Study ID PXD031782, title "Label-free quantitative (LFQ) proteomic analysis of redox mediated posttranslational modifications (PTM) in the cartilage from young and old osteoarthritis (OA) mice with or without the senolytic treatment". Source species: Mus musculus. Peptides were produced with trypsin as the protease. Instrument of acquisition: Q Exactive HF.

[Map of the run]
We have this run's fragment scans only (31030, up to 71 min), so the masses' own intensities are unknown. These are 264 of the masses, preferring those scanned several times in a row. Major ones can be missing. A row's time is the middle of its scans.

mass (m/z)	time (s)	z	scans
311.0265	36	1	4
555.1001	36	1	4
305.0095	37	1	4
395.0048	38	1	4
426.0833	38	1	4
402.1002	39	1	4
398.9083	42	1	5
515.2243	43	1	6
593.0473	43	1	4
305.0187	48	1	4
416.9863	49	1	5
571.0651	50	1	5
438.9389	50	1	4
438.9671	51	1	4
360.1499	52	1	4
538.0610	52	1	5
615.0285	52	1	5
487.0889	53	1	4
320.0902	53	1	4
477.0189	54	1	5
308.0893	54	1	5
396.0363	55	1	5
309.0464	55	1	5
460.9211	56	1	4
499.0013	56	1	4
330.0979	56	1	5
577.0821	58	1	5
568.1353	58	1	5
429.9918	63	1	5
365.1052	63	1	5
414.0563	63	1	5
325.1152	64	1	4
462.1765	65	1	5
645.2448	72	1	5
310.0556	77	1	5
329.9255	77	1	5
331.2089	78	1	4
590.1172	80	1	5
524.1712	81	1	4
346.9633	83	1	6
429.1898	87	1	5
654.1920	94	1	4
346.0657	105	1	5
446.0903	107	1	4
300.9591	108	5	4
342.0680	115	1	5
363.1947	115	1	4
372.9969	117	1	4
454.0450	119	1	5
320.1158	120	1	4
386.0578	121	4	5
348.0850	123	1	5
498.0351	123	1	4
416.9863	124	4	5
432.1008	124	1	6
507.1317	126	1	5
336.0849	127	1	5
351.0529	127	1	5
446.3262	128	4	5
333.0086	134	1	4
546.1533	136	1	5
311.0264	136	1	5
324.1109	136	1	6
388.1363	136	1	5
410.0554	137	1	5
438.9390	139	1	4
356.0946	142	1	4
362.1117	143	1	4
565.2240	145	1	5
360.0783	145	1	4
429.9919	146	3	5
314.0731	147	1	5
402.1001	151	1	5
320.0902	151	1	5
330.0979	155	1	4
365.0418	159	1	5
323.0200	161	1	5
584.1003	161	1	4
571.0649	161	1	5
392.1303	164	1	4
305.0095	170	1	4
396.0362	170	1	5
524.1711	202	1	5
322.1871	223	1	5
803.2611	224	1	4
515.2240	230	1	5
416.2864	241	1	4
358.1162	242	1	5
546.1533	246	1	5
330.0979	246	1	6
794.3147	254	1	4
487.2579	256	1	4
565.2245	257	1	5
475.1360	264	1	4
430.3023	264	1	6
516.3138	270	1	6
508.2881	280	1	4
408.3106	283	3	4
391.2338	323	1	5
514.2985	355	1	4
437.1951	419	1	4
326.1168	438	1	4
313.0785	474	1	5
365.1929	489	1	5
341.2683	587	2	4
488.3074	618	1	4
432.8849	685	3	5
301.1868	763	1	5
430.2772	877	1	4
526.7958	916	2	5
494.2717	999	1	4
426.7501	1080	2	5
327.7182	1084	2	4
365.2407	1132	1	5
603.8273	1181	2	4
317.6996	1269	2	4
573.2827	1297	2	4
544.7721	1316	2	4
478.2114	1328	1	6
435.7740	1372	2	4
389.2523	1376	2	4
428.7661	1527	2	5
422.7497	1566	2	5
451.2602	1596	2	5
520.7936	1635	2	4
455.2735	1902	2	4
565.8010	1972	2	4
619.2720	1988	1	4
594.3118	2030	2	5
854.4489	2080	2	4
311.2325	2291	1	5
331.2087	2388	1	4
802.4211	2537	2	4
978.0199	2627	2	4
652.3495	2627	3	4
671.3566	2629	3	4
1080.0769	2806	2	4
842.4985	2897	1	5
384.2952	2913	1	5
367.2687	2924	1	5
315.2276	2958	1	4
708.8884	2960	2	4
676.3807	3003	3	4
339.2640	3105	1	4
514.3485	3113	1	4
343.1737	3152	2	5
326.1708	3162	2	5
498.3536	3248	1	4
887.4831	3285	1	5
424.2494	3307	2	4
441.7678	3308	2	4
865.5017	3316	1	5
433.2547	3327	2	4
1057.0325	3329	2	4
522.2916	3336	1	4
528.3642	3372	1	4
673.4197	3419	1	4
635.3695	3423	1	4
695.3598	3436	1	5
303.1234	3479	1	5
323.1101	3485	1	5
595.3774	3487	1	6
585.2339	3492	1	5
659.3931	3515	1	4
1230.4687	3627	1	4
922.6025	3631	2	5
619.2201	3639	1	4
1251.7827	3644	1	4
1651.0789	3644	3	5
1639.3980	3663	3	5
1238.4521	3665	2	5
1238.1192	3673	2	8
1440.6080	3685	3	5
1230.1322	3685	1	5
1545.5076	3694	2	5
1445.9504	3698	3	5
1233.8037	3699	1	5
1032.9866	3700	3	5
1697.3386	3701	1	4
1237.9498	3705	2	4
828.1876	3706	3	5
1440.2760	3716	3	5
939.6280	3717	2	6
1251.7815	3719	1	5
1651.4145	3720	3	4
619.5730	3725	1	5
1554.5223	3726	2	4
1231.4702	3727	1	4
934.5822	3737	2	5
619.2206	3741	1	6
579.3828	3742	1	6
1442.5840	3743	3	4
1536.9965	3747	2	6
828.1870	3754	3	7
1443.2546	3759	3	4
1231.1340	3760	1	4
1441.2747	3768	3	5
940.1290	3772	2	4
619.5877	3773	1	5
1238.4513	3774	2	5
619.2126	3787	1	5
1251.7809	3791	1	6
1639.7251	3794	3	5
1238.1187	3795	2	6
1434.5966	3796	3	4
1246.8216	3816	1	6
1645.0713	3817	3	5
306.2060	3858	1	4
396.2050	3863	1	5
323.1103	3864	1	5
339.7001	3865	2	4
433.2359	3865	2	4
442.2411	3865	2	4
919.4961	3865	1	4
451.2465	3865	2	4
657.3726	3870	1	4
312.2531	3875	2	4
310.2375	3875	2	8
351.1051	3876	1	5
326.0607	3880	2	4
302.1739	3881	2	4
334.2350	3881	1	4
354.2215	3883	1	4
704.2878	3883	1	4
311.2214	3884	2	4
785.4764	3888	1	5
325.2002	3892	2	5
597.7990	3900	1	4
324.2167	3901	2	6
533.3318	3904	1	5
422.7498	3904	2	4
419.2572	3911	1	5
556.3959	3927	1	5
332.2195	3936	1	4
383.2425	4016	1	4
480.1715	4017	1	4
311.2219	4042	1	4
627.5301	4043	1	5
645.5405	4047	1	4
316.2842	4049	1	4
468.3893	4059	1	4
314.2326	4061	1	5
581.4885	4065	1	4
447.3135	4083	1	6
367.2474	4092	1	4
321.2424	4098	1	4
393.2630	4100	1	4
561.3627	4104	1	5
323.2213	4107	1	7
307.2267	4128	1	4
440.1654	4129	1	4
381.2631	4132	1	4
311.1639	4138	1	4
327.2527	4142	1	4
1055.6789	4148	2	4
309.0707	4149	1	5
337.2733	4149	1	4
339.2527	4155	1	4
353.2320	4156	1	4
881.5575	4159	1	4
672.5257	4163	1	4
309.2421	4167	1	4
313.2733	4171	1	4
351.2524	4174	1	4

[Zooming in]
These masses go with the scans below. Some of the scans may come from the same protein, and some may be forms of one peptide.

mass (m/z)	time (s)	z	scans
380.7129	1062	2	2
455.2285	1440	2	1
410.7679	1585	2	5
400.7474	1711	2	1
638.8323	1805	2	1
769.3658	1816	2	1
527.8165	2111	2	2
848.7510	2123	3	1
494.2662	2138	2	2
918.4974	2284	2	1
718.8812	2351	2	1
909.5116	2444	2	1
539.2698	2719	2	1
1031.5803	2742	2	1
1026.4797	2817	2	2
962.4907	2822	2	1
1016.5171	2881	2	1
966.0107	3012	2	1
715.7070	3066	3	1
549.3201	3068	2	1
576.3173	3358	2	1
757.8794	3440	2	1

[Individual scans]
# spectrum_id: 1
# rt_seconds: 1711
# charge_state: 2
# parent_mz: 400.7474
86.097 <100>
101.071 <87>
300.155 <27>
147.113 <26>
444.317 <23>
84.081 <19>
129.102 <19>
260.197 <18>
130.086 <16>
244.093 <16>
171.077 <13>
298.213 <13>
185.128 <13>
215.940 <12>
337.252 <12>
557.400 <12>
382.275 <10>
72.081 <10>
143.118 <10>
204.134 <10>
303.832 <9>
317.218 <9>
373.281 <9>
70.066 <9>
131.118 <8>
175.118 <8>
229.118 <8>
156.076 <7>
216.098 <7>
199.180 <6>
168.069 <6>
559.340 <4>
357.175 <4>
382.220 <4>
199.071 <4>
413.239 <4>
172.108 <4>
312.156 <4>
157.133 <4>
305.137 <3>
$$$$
Suggested sequence: DQLALLK (50%); DQIALLK (50%)
From: Oxysterols receptor LXR-alpha (Nr1h3, Q9Z0Y9) (or a close relative)
Marked peaks (best match):
K-NH3 immonium: 84.081
L/I immonium: 86.097
Q immonium: 101.071
y1-H2O+: 129.102
y1-NH3+: 130.086
y1+: 147.113
a2+: 216.098
b2+: 244.093
y2+: 260.197
int LAL: 298.213
b3+: 357.175
y3+: 373.281
y4+: 444.317
y5+: 557.400

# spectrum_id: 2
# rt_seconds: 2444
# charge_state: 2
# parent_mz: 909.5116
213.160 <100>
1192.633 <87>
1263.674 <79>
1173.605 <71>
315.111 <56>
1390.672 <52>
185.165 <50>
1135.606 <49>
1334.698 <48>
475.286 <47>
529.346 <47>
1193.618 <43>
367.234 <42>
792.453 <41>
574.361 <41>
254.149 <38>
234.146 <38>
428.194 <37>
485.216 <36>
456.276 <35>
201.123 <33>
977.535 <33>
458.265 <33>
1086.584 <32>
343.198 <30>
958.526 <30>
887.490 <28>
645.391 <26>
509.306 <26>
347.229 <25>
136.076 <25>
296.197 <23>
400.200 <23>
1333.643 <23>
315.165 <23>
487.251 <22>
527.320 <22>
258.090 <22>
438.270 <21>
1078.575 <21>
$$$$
Suggested sequence: VLVTAAAGGTGQFAVQLSK (99%)
From: Prostaglandin reductase-3 (Ptgr3, Q8BGC4)
Marked peaks:
a2+: 185.165
int VT: 201.123
b2+: 213.160
y2+: 234.146
int TAAA: 315.165
int VTAA: 343.198
y3+: 347.229
y4-NH3+: 458.265
y4+: 475.286
y5+: 574.361
y6+: 645.391
y7+: 792.453
y9+: 977.535
y10+: 1078.575
y11+: 1135.606
b13+: 1173.605
y12+: 1192.633
y13+: 1263.674
y14+: 1334.698

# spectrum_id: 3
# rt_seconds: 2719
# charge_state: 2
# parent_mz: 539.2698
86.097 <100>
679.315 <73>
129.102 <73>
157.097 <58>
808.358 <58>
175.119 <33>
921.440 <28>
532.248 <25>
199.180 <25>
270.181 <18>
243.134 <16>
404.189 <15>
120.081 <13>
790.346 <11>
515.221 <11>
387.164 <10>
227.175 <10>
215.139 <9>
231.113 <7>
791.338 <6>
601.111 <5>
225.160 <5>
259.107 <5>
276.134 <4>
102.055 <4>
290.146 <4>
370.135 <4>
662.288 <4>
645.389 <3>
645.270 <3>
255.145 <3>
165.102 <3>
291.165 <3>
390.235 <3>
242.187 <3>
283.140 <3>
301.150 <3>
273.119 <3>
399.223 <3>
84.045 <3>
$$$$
Suggested sequence: [Carbamyl]-LLEFQNDR (85%)
From: Ferritin light chain 1 (Ftl1, P29391)
Marked peaks:
E-H2O immonium: 84.045
L/I immonium: 86.097
E immonium: 102.055
F immonium: 120.081
a1+: 129.102
b1+: 157.097
y1+: 175.119
int LE-CO: 215.139
a2+: 242.187
int LE: 243.134
b2+: 270.181
y2-NH3+: 273.119
int FQ: 276.134
y2+: 290.146
y3-NH3+: 387.164
b3+: 399.223
y3+: 404.189
y4-NH3+: 515.221
y4+: 532.248
y5-NH3+: 662.288
y5+: 679.315
y6-H2O+: 790.346
y6-NH3+: 791.338
y6+: 808.358
y7+: 921.440

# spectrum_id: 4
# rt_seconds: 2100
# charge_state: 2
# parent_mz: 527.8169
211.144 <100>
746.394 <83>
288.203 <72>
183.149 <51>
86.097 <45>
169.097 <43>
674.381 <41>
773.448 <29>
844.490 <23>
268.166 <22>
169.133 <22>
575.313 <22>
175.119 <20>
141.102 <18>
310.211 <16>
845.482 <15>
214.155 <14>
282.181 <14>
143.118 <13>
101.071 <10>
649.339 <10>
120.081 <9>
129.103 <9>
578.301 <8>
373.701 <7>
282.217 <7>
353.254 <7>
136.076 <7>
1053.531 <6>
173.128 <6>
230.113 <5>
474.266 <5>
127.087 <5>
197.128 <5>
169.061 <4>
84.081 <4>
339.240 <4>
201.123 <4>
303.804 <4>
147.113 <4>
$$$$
Suggested sequence: LPAVVTADLR (99%)
From: Electron transfer flavoprotein subunit beta (Etfb, Q9DCW4)
Marked peaks:
L/I immonium: 86.097
int PA-CO: 141.102
int PA: 169.097
int VT-CO: 173.128
y1+: 175.119
a2+: 183.149
int VT: 201.123
b2+: 211.144
int PAV: 268.166
b3+: 282.181
y2+: 288.203
y4+: 474.266
y5+: 575.313
y6+: 674.381
y7+: 773.448
y8+: 844.490

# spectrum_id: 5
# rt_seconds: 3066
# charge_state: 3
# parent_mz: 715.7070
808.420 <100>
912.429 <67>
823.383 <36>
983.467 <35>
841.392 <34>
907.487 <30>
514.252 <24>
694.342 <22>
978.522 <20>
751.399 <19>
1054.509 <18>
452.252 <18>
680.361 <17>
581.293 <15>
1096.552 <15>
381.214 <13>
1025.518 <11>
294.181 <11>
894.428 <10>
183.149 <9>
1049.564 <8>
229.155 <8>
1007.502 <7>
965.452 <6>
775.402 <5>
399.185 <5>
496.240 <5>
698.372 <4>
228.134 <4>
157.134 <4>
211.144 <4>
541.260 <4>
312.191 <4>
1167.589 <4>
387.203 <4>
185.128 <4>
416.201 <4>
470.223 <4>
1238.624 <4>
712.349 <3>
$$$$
Suggested sequence: LAPITSDPTEAAAVGAVEASFK (99%)
From: Pyruvate kinase PKM (Pkm, P52480)
Marked peaks:
a2+: 157.134
int PI-CO: 183.149
b2+: 185.128
int PI: 211.144
int AVG: 228.134
y2+: 294.181
int PIT: 312.191
y3+: 381.214
int PTEA: 399.185
y4+: 452.252
int PTEAA: 470.223
int PITSD: 514.252
int PTEAAA: 541.260
y5+: 581.293
y6+: 680.361
b7+: 698.372
y7+: 751.399
y8+: 808.420
y9+: 907.487
y10+: 978.522
b10-H2O+: 1007.502
b10+: 1025.518
y11+: 1049.564
b11+: 1096.552
b12+: 1167.589
b13+: 1238.624

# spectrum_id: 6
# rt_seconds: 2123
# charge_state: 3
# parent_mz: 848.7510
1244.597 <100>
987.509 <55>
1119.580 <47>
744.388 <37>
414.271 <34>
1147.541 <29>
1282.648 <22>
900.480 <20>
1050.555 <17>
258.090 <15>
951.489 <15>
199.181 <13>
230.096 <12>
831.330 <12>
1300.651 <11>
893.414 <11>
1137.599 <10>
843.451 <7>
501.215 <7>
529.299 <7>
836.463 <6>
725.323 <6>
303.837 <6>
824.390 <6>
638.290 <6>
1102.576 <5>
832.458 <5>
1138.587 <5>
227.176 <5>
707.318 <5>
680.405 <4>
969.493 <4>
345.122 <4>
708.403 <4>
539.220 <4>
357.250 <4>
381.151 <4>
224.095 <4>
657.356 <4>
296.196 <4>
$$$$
Suggested sequence: LLSVSAHQDVSYPC[Carbamidomethyl]SGVSQDGPLK (99%)
From: Collagen alpha-2(XI) chain (Col11a2, Q64739)
Marked peaks:
a2+: 199.181
b2+: 227.176
int PC[Carbamidomethyl]-CO: 230.096
int PC[Carbamidomethyl]: 258.090
b3-H2O+: 296.196
int PC[Carbamidomethyl]S: 345.122
y3+: 357.250
int HQD: 381.151
y4+: 414.271
int PC[Carbamidomethyl]SGV: 501.215
y5+: 529.299
y6+: 657.356
a7+: 680.405
b7+: 708.403
y7+: 744.388
b8+: 836.463
y8+: 843.451
y9+: 900.480
b9+: 951.489
y10-H2O+: 969.493
y10+: 987.509
b10+: 1050.555
b11-H2O+: 1119.580
b11+: 1137.599
y11+: 1147.541
y12+: 1244.597
b12-H2O+: 1282.648
b12+: 1300.651

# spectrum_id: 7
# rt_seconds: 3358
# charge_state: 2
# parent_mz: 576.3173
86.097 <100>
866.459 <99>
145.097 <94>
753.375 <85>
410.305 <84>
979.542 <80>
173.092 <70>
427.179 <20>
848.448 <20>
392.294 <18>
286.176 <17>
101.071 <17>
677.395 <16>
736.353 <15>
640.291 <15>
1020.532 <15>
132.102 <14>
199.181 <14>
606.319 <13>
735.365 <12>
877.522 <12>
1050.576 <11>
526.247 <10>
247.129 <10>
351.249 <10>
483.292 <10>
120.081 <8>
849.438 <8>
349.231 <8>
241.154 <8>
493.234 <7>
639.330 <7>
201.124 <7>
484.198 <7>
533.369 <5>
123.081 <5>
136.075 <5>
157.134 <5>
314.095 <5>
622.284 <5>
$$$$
Suggested sequence: TALLNLVGTDL + a sodium ion in place of a proton (+21.982 Da) (site open) (90%)
From: Annexin A8 (Anxa8, O35640)
Marked peaks:
L/I immonium: 86.097
y1+: 132.102
a2+: 145.097
b2+: 173.092
b3+: 286.176
y4+: 427.179
y5+: 526.247
y6+: 639.330
y7-H2O+: 735.365
y7-NH3+: 736.353
y7+: 753.375
y8-H2O+: 848.448
y8-NH3+: 849.438
y8+: 866.459
y9+: 979.542
b10+: 1020.532
y10+: 1050.576

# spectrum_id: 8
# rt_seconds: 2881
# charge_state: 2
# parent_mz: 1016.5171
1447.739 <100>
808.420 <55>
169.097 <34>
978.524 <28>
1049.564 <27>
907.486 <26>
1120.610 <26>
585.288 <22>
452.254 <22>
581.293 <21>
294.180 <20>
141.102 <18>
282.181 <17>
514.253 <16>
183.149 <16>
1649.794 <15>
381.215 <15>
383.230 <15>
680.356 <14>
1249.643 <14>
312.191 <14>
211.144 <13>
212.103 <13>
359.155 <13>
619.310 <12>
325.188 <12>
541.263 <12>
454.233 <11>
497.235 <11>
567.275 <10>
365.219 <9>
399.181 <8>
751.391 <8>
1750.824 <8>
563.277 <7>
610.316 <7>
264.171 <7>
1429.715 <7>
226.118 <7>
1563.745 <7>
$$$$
Compared with scan 5, this peptide measures about 113.08 Da lighter. Recurring here: scan 5's y4+, y5+, y6+, y7+, y8+, y9+, y10+ and y11+. Shifted by that mass: that scan's b7+ to 585.288 (b6+ here).
Suggested sequence: APITSDPTEAAAVGAVEASFK (99%)
From: Pyruvate kinase PKM (Pkm, P52480)
Marked peaks:
a2+: 141.102
b2+: 169.097
int PI-CO: 183.149
int PI: 211.144
b3-H2O+: 264.171
b3+: 282.181
y2+: 294.180
int PIT: 312.191
b4-H2O+: 365.219
y3+: 381.215
b4+: 383.230
y4+: 452.254
int PITSD: 514.253
int PTEAAA: 541.263
y5-H2O+: 563.277
b6-H2O+: 567.275
y5+: 581.293
b6+: 585.288
y6+: 680.356
y7+: 751.391
y8+: 808.420
y9+: 907.486
y10+: 978.524
y11+: 1049.564
y12+: 1120.610
y13+: 1249.643
y15-H2O+: 1429.715
y15+: 1447.739
y17+: 1649.794

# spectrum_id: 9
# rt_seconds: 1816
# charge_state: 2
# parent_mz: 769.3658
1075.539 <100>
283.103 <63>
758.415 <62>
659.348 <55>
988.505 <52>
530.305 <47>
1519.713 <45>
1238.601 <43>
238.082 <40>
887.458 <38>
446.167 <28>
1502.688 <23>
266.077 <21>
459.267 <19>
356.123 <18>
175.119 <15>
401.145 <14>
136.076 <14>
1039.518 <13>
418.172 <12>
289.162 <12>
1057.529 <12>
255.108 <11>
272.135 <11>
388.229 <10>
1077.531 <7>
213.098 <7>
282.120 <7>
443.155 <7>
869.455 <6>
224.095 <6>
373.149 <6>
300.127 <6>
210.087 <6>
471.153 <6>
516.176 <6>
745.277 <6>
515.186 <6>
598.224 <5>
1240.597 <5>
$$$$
Suggested sequence: [Carbamidomethyl]-QNYSTEVEAAVNR (50%)
From: Ferritin light chain 1 (Ftl1, P29391), if the peptide is right
Marked peaks:
Y immonium: 136.076
y1+: 175.119
a2+: 272.135
b2-H2O+: 282.120
b2-NH3+: 283.103
y2+: 289.162
b2+: 300.127
y3+: 388.229
b3-NH3+: 446.167
y4+: 459.267
y5+: 530.305
y6+: 659.348
y7+: 758.415
y8-H2O+: 869.455
y8+: 887.458
y9+: 988.505
y10-H2O+: 1057.529
y10+: 1075.539
y11+: 1238.601

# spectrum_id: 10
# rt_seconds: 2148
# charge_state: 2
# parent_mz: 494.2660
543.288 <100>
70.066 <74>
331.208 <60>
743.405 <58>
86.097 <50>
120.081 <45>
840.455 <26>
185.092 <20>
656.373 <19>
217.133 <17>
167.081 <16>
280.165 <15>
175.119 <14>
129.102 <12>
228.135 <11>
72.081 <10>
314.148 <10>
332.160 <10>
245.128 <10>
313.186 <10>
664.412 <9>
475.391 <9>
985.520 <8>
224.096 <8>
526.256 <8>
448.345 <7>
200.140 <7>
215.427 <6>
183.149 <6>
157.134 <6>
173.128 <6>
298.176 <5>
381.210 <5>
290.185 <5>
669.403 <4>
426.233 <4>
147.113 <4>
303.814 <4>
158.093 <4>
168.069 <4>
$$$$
Suggested sequence: FPSLPDGVR (99%)
From: Collagen alpha-2(XI) chain (Col11a2, Q64739)
Marked peaks:
P immonium: 70.066
V immonium: 72.081
L/I immonium: 86.097
F immonium: 120.081
y1-NH3+: 158.093
int PS-H2O: 167.081
y1+: 175.119
int PS: 185.092
a2+: 217.133
b2+: 245.128
int PSL-H2O: 280.165
int PSL: 298.176
b3-H2O+: 314.148
y3+: 331.208
b3+: 332.160
y5+: 543.288
y6+: 656.373
y7+: 743.405
y8+: 840.455

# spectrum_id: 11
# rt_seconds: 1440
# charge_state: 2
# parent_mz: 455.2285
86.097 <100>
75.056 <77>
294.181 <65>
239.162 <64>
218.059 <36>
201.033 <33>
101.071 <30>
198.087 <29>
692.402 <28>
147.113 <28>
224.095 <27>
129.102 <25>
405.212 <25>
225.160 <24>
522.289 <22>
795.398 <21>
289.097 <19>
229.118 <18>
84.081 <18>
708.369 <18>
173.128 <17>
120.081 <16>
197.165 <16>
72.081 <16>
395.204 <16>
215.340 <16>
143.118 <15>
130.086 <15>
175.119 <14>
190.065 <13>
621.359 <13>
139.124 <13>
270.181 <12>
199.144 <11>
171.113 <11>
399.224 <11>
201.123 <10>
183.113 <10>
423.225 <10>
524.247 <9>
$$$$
Suggested sequence: GC[Carbamidomethyl]AVVEFK (99%)
From: Heterogeneous nuclear ribonucleoprotein M (Hnrnpm, Q9D0E1)
Marked peaks:
V immonium: 72.081
K-NH3 immonium: 84.081
F immonium: 120.081
y1-H2O+: 129.102
y1-NH3+: 130.086
y1+: 147.113
a2+: 190.065
b2+: 218.059
int AVV: 270.181
b3+: 289.097
y2+: 294.181
int AVVE: 399.224
y3-H2O+: 405.212
y3+: 423.225
y4+: 522.289
y5+: 621.359
y6+: 692.402
Another precursor seems to contribute: ISALEGYR (2+, m/z 454.74): y1+ 175.119, b2+ 201.123, y3+ 395.204, y4+ 524.247, y6+ 708.369, y7+ 795.398

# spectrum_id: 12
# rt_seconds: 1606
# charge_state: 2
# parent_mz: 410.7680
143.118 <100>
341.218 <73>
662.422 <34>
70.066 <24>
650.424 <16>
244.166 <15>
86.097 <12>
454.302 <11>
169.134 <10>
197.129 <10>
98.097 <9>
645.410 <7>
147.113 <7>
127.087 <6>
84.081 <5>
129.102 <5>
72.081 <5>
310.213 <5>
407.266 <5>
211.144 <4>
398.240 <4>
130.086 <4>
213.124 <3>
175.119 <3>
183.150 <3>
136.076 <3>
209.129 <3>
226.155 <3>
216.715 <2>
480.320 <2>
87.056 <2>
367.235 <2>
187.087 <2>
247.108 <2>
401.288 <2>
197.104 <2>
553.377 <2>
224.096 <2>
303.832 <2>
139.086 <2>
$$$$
Suggested sequence: AVPVIPPK (99%)
From: Rho GTPase-activating protein 31 (Arhgap31, A6X8Z5)
Marked peaks:
P immonium: 70.066
V immonium: 72.081
K-NH3 immonium: 84.081
L/I immonium: 86.097
y1-H2O+: 129.102
y1-NH3+: 130.086
a2+: 143.118
y1+: 147.113
int VP-CO: 169.134
int IP-CO: 183.150
int VP: 197.129
int IP: 211.144
y2-H2O+: 226.155
y2+: 244.166
int PVI: 310.213
y3+: 341.218
b4+: 367.235
int PVIP: 407.266
y4+: 454.302
b5+: 480.320
y5+: 553.377
y6+: 650.424

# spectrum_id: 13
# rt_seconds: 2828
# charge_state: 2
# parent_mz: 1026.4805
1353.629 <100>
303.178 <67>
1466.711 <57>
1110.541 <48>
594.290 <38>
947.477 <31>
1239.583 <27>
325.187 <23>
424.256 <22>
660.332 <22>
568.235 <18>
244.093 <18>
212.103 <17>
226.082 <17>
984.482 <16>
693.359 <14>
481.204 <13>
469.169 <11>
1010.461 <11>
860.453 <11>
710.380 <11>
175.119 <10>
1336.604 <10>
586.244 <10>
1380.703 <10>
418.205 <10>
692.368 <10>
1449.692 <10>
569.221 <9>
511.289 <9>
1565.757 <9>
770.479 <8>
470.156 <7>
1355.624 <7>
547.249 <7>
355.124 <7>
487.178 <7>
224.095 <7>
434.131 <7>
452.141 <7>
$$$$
Suggested sequence: ENENVINEYSSILEDQR (99%)
From: Fibrinogen beta chain (Fgb, Q8K0E8)
Marked peaks:
y1+: 175.119
b2-H2O+: 226.082
b2+: 244.093
y2+: 303.178
b3-H2O+: 355.124
y3+: 418.205
b4-H2O+: 469.169
b4-NH3+: 470.156
b4+: 487.178
y4+: 547.249
b5-H2O+: 568.235
b5-NH3+: 569.221
b5+: 586.244
y5+: 660.332
y7+: 860.453
y8+: 947.477
y9+: 1110.541
y10+: 1239.583
y11-NH3+: 1336.604
y11+: 1353.629
y12-NH3+: 1449.692
y12+: 1466.711

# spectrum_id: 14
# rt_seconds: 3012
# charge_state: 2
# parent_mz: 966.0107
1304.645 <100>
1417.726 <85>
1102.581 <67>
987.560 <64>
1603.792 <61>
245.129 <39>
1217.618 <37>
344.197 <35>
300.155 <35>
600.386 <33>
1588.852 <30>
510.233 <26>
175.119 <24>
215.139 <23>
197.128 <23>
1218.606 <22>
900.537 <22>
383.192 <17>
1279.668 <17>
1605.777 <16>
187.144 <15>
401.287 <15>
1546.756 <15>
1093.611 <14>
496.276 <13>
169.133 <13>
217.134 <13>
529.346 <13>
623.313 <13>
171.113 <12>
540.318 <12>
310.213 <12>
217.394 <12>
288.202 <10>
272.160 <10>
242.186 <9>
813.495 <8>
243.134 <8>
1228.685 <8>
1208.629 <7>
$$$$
Suggested sequence: LTIGELSDDSSNVAQLIR (99%)
From: Integrin beta-2-like protein (Itgb2l, Q3UV74)
Marked peaks:
int IG: 171.113
y1+: 175.119
a2+: 187.144
b2-H2O+: 197.128
b2+: 215.139
int EL: 243.134
int TIG: 272.160
y2+: 288.202
int IGE: 300.155
b3-H2O+: 310.213
y3+: 401.287
b5-H2O+: 496.276
y4+: 529.346
y5+: 600.386
y7+: 813.495
y9+: 987.560
y10+: 1102.581
y11+: 1217.618
y12+: 1304.645
y13+: 1417.726
y15+: 1603.792

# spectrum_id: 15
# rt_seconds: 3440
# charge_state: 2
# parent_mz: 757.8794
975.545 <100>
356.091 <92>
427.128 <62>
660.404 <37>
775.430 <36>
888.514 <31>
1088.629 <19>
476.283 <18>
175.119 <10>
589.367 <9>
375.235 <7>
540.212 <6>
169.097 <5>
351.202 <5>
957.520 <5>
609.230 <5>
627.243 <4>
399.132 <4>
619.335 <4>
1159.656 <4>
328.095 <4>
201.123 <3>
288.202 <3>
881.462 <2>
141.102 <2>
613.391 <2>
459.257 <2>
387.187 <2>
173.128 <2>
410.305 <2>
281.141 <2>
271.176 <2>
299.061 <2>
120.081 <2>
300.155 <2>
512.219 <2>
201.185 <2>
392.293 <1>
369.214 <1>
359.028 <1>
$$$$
Suggested sequence: C[Pyro-carbamidomethyl]DPALSLDAITSLR (70%)
From: Collagenase 3 (Mmp13, P33435), if the peptide is right
Marked peaks:
int PA-CO: 141.102
int PA: 169.097
int LS-CO: 173.128
y1+: 175.119
int LS: 201.123
y2-NH3+: 271.176
y2+: 288.202
int LDA: 300.155
a3+: 328.095
b3+: 356.091
int PALS: 369.214
y3+: 375.235
int SLDA: 387.187
a4+: 399.132
b4+: 427.128
y4-NH3+: 459.257
y4+: 476.283
a5+: 512.219
b5+: 540.212
y5+: 589.367
b6-H2O+: 609.230
b6+: 627.243
y6+: 660.404
y7+: 775.430
y8+: 888.514
y9+: 975.545
y10+: 1088.629

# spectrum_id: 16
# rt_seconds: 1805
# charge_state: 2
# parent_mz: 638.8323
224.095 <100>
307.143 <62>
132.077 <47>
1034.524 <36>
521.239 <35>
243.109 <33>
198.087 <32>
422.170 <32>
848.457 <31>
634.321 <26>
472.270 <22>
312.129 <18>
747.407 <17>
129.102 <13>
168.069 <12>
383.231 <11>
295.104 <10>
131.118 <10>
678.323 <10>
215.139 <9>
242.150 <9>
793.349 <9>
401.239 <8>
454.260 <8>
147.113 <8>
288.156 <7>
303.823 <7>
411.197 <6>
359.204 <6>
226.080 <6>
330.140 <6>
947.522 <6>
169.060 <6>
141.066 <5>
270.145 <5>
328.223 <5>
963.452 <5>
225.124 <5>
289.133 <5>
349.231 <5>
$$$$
Suggested sequence: [Carbamidomethyl]-GQSVTLIVDC[Carbamidomethyl]K (70%)
From: Collagen alpha-2(XI) chain (Col11a2, Q64739), if the peptide is right
Marked peaks:
y1-H2O+: 129.102
y1+: 147.113
int TL: 215.139
b2-NH3+: 226.080
b2+: 243.109
int SVT-H2O: 270.145
int SVT: 288.156
y2-H2O+: 289.133
y2+: 307.143
b3-H2O+: 312.129
int TLI: 328.223
b3+: 330.140
int SVTL: 401.239
b4-H2O+: 411.197
y3+: 422.170
y4+: 521.239
y5+: 634.321
y6+: 747.407
y7+: 848.457
y8+: 947.522

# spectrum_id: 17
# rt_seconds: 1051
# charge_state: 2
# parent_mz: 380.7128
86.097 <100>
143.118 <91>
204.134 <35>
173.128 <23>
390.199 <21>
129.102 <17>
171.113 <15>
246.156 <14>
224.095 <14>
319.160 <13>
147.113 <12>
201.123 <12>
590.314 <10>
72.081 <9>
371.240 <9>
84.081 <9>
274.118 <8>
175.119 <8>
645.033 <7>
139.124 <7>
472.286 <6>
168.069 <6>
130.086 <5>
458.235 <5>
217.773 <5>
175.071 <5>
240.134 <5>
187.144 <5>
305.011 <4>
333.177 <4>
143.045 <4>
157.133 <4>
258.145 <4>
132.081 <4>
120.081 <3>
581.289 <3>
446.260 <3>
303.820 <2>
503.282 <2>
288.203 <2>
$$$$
Suggested sequence: GLSLADGK (99%)
From: Collagen alpha-2(XI) chain (Col11a2, Q64739)
Marked peaks:
K-NH3 immonium: 84.081
L/I immonium: 86.097
y1-H2O+: 129.102
y1-NH3+: 130.086
a2+: 143.118
y1+: 147.113
b2+: 171.113
int LS-CO: 173.128
int LS: 201.123
y2+: 204.134
b3-H2O+: 240.134
b3+: 258.145
y3+: 319.160
y4+: 390.199
y5+: 503.282
y6+: 590.314

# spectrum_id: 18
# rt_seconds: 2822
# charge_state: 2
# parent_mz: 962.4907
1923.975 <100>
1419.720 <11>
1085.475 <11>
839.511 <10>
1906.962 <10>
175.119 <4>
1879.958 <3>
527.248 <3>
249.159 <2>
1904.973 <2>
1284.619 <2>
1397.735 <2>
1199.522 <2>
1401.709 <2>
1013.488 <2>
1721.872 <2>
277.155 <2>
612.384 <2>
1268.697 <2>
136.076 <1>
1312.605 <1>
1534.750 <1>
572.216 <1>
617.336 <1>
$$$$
Suggested sequence: LYIDETVNDNIPLNLR and a sodium ion in place of a proton (+21.982 Da), position not fixed by the fragments (90%)
From: Fibrinogen beta chain (Fgb, Q8K0E8)
Marked peaks:
Y immonium: 136.076
y1+: 175.119
a2+: 249.159
b2+: 277.155
y5+: 612.384
y7+: 839.511
b9+: 1085.475
b10+: 1199.522
y11+: 1268.697
b11+: 1312.605
y12-H2O+: 1401.709
y12+: 1419.720
y13+: 1534.750
precursor+: 1923.975

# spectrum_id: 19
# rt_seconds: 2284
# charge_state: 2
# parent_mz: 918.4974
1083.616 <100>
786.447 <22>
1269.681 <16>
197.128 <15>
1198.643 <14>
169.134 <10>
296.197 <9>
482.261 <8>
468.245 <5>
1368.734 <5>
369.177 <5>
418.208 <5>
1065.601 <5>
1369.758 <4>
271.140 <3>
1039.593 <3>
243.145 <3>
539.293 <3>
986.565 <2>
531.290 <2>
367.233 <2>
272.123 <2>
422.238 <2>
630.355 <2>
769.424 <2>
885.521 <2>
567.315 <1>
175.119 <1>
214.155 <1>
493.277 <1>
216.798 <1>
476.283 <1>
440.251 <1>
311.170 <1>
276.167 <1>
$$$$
Suggested sequence: GDVPVVADPTVPNVTVTR (99%)
From: Rho GDP-dissociation inhibitor 2 (Arhgdib, Q61599)
Marked peaks:
int VP-CO: 169.134
y1+: 175.119
int VP: 197.128
b3+: 272.123
y2+: 276.167
int VPV: 296.197
int VPN: 311.170
int PVVA: 367.233
b4+: 369.177
a5+: 440.251
b5+: 468.245
y4+: 476.283
int PVVAD: 482.261
b6+: 567.315
y7-NH3+: 769.424
y7+: 786.447
y8+: 885.521
y9+: 986.565
y10-H2O+: 1065.601
y10+: 1083.616
y11+: 1198.643
y12+: 1269.681

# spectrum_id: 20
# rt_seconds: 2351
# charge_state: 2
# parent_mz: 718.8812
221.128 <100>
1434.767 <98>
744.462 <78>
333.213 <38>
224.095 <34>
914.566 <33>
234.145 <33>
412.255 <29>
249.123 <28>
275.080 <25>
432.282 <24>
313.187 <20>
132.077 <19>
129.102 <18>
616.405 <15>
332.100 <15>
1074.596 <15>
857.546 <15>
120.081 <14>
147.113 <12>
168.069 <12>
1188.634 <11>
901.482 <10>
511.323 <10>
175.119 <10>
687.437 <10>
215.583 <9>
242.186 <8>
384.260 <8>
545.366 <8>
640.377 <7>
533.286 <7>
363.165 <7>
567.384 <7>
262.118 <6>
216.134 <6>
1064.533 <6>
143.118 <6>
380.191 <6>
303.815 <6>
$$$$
Suggested sequence: TFNC[Carbamidomethyl]GIGAALVVSK (99%)
From: Trifunctional purine biosynthetic protein adenosine-3 (Gart, Q64737)
Marked peaks:
F immonium: 120.081
y1-H2O+: 129.102
y1+: 147.113
y2-H2O+: 216.134
a2+: 221.128
y2+: 234.145
b2+: 249.123
int FN: 262.118
int NC[Carbamidomethyl]: 275.080
int IGAA: 313.187
int NC[Carbamidomethyl]G: 332.100
y3+: 333.213
b3+: 363.165
y4+: 432.282
y5+: 545.366
y6+: 616.405
y7+: 687.437
y8+: 744.462
y9+: 857.546
y10+: 914.566
y11+: 1074.596
y12+: 1188.634

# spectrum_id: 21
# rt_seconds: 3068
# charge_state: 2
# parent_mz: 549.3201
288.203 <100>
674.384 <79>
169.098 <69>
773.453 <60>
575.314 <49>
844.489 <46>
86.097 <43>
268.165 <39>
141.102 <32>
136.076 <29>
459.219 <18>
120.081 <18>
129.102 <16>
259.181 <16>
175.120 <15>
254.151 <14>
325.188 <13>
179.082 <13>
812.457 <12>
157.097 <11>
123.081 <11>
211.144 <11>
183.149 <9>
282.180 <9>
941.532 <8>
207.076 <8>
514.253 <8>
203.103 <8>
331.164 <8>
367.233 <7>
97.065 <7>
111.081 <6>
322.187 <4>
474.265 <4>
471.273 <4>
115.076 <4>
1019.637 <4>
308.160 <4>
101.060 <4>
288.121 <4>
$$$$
Compared with scan 4, this peptide measures about 43.01 Da heavier. The peaks in common include that scan's y1+, y2+, y4+, y5+, y6+, y7+ and y8+. Moved by the same mass: scan 4's b2+ to 254.151, b3+ to 325.188.
Suggested sequence: [Carbamyl]-LPAVVTADLR (85%)
From: Electron transfer flavoprotein subunit beta (Etfb, Q9DCW4)
Marked peaks:
L/I immonium: 86.097
a1+: 129.102
int PA-CO: 141.102
b1+: 157.097
int PA: 169.098
y1+: 175.120
b2+: 254.151
int PAV: 268.165
int TAD: 288.121
y2+: 288.203
b3+: 325.188
int PAVV: 367.233
y9++: 471.273
y4+: 474.265
y5+: 575.314
y6+: 674.384
y7+: 773.453
y8+: 844.489
y9+: 941.532

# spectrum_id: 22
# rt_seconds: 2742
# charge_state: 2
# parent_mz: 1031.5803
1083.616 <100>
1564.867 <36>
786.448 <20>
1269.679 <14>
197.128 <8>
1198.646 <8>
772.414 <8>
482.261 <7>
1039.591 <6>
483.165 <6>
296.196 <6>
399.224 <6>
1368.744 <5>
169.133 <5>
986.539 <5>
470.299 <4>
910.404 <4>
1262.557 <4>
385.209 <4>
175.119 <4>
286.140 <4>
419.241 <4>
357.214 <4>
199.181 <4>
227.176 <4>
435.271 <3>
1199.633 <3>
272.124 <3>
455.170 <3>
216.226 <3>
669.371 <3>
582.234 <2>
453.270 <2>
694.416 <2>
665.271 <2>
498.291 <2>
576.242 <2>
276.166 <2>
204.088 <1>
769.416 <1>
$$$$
Compared with scan 19, the neutral mass is about 226.17 Da heavier. Shared peaks include scan 19's y1+, y2+, y7+, y10+, y11+ and y12+. Shifted by that mass: scan 19's b3+ to 498.291 (b5+ here), b5+ to 694.416 (b7+ here).
Suggested sequence: LLGDVPVVADPTVPNVTVTR (99%)
From: Rho GDP-dissociation inhibitor 2 (Arhgdib, Q61599)
Marked peaks:
int VP-CO: 169.133
y1+: 175.119
int VP: 197.128
a2+: 199.181
b2+: 227.176
int GDV: 272.124
y2+: 276.166
int LGD: 286.140
int VPV: 296.196
int LGDV: 385.209
b4+: 399.224
a5+: 470.299
int PVVAD: 482.261
b5+: 498.291
b7+: 694.416
y7-NH3+: 769.416
y7+: 786.448
y10+: 1083.616
y11+: 1198.646
y12+: 1269.679
y13+: 1368.744
y15+: 1564.867

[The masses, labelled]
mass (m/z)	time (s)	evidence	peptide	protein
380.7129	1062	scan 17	GLSLADGK	Col11a2
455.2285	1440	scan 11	GC[Carbamidomethyl]AVVEFK	Hnrnpm
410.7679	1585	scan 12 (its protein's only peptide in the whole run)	AVPVIPPK	Arhgap31 (rests on one peptide)
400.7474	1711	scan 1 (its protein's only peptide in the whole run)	DQLALLK (I or L uncertain)	Nr1h3 (or a close relative) (rests on one peptide)
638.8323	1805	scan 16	[Carbamidomethyl]-GQSVTLIVDC[Carbamidomethyl]K (uncertain)	Col11a2, if the peptide is right
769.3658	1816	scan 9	[Carbamidomethyl]-QNYSTEVEAAVNR (uncertain)	Ftl1, if the peptide is right
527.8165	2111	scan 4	LPAVVTADLR	Etfb
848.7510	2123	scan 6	LLSVSAHQDVSYPC[Carbamidomethyl]SGVSQDGPLK	Col11a2
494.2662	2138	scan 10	FPSLPDGVR	Col11a2
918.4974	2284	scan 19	GDVPVVADPTVPNVTVTR	Arhgdib
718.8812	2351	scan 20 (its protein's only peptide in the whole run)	TFNC[Carbamidomethyl]GIGAALVVSK	Gart (rests on one peptide)
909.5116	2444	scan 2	VLVTAAAGGTGQFAVQLSK	Ptgr3
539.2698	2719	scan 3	[Carbamyl]-LLEFQNDR	Ftl1
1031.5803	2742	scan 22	LLGDVPVVADPTVPNVTVTR	Arhgdib
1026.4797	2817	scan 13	ENENVINEYSSILEDQR	Fgb
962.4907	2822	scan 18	LYIDETVNDNIPLNLR + a sodium ion in place of a proton (+21.982 Da) (site open)	Fgb
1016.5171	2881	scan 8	APITSDPTEAAAVGAVEASFK	Pkm
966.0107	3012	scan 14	LTIGELSDDSSNVAQLIR	Itgb2l
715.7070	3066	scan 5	LAPITSDPTEAAAVGAVEASFK	Pkm
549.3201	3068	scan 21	[Carbamyl]-LPAVVTADLR	Etfb
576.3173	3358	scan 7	TALLNLVGTDL plus a sodium ion in place of a proton (+21.982 Da), site not determined	Anxa8
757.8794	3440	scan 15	C[Pyro-carbamidomethyl]DPALSLDAITSLR (uncertain)	Mmp13, if the peptide is right

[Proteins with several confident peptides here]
- Scans 5 and 8: 2 peptides of Pyruvate kinase PKM (Pkm, P52480). These scans cover residues 401-422 of its 531 residues.
- Scans 6, 10 and 17: 3 peptides of Collagen alpha-2(XI) chain (Col11a2, Q64739). These scans cover residues 40-48, 141-148 and 1642-1665 of its 1736 residues. Scan 16 may belong here too.
- Scans 13 and 18: 2 peptides of Fibrinogen beta chain (Fgb, Q8K0E8). These scans cover residues 154-186 of its 481 residues.
- Scans 19 and 22: 2 peptides of Rho GDP-dissociation inhibitor 2 (Arhgdib, Q61599). These scans cover residues 51-70 of its 200 residues.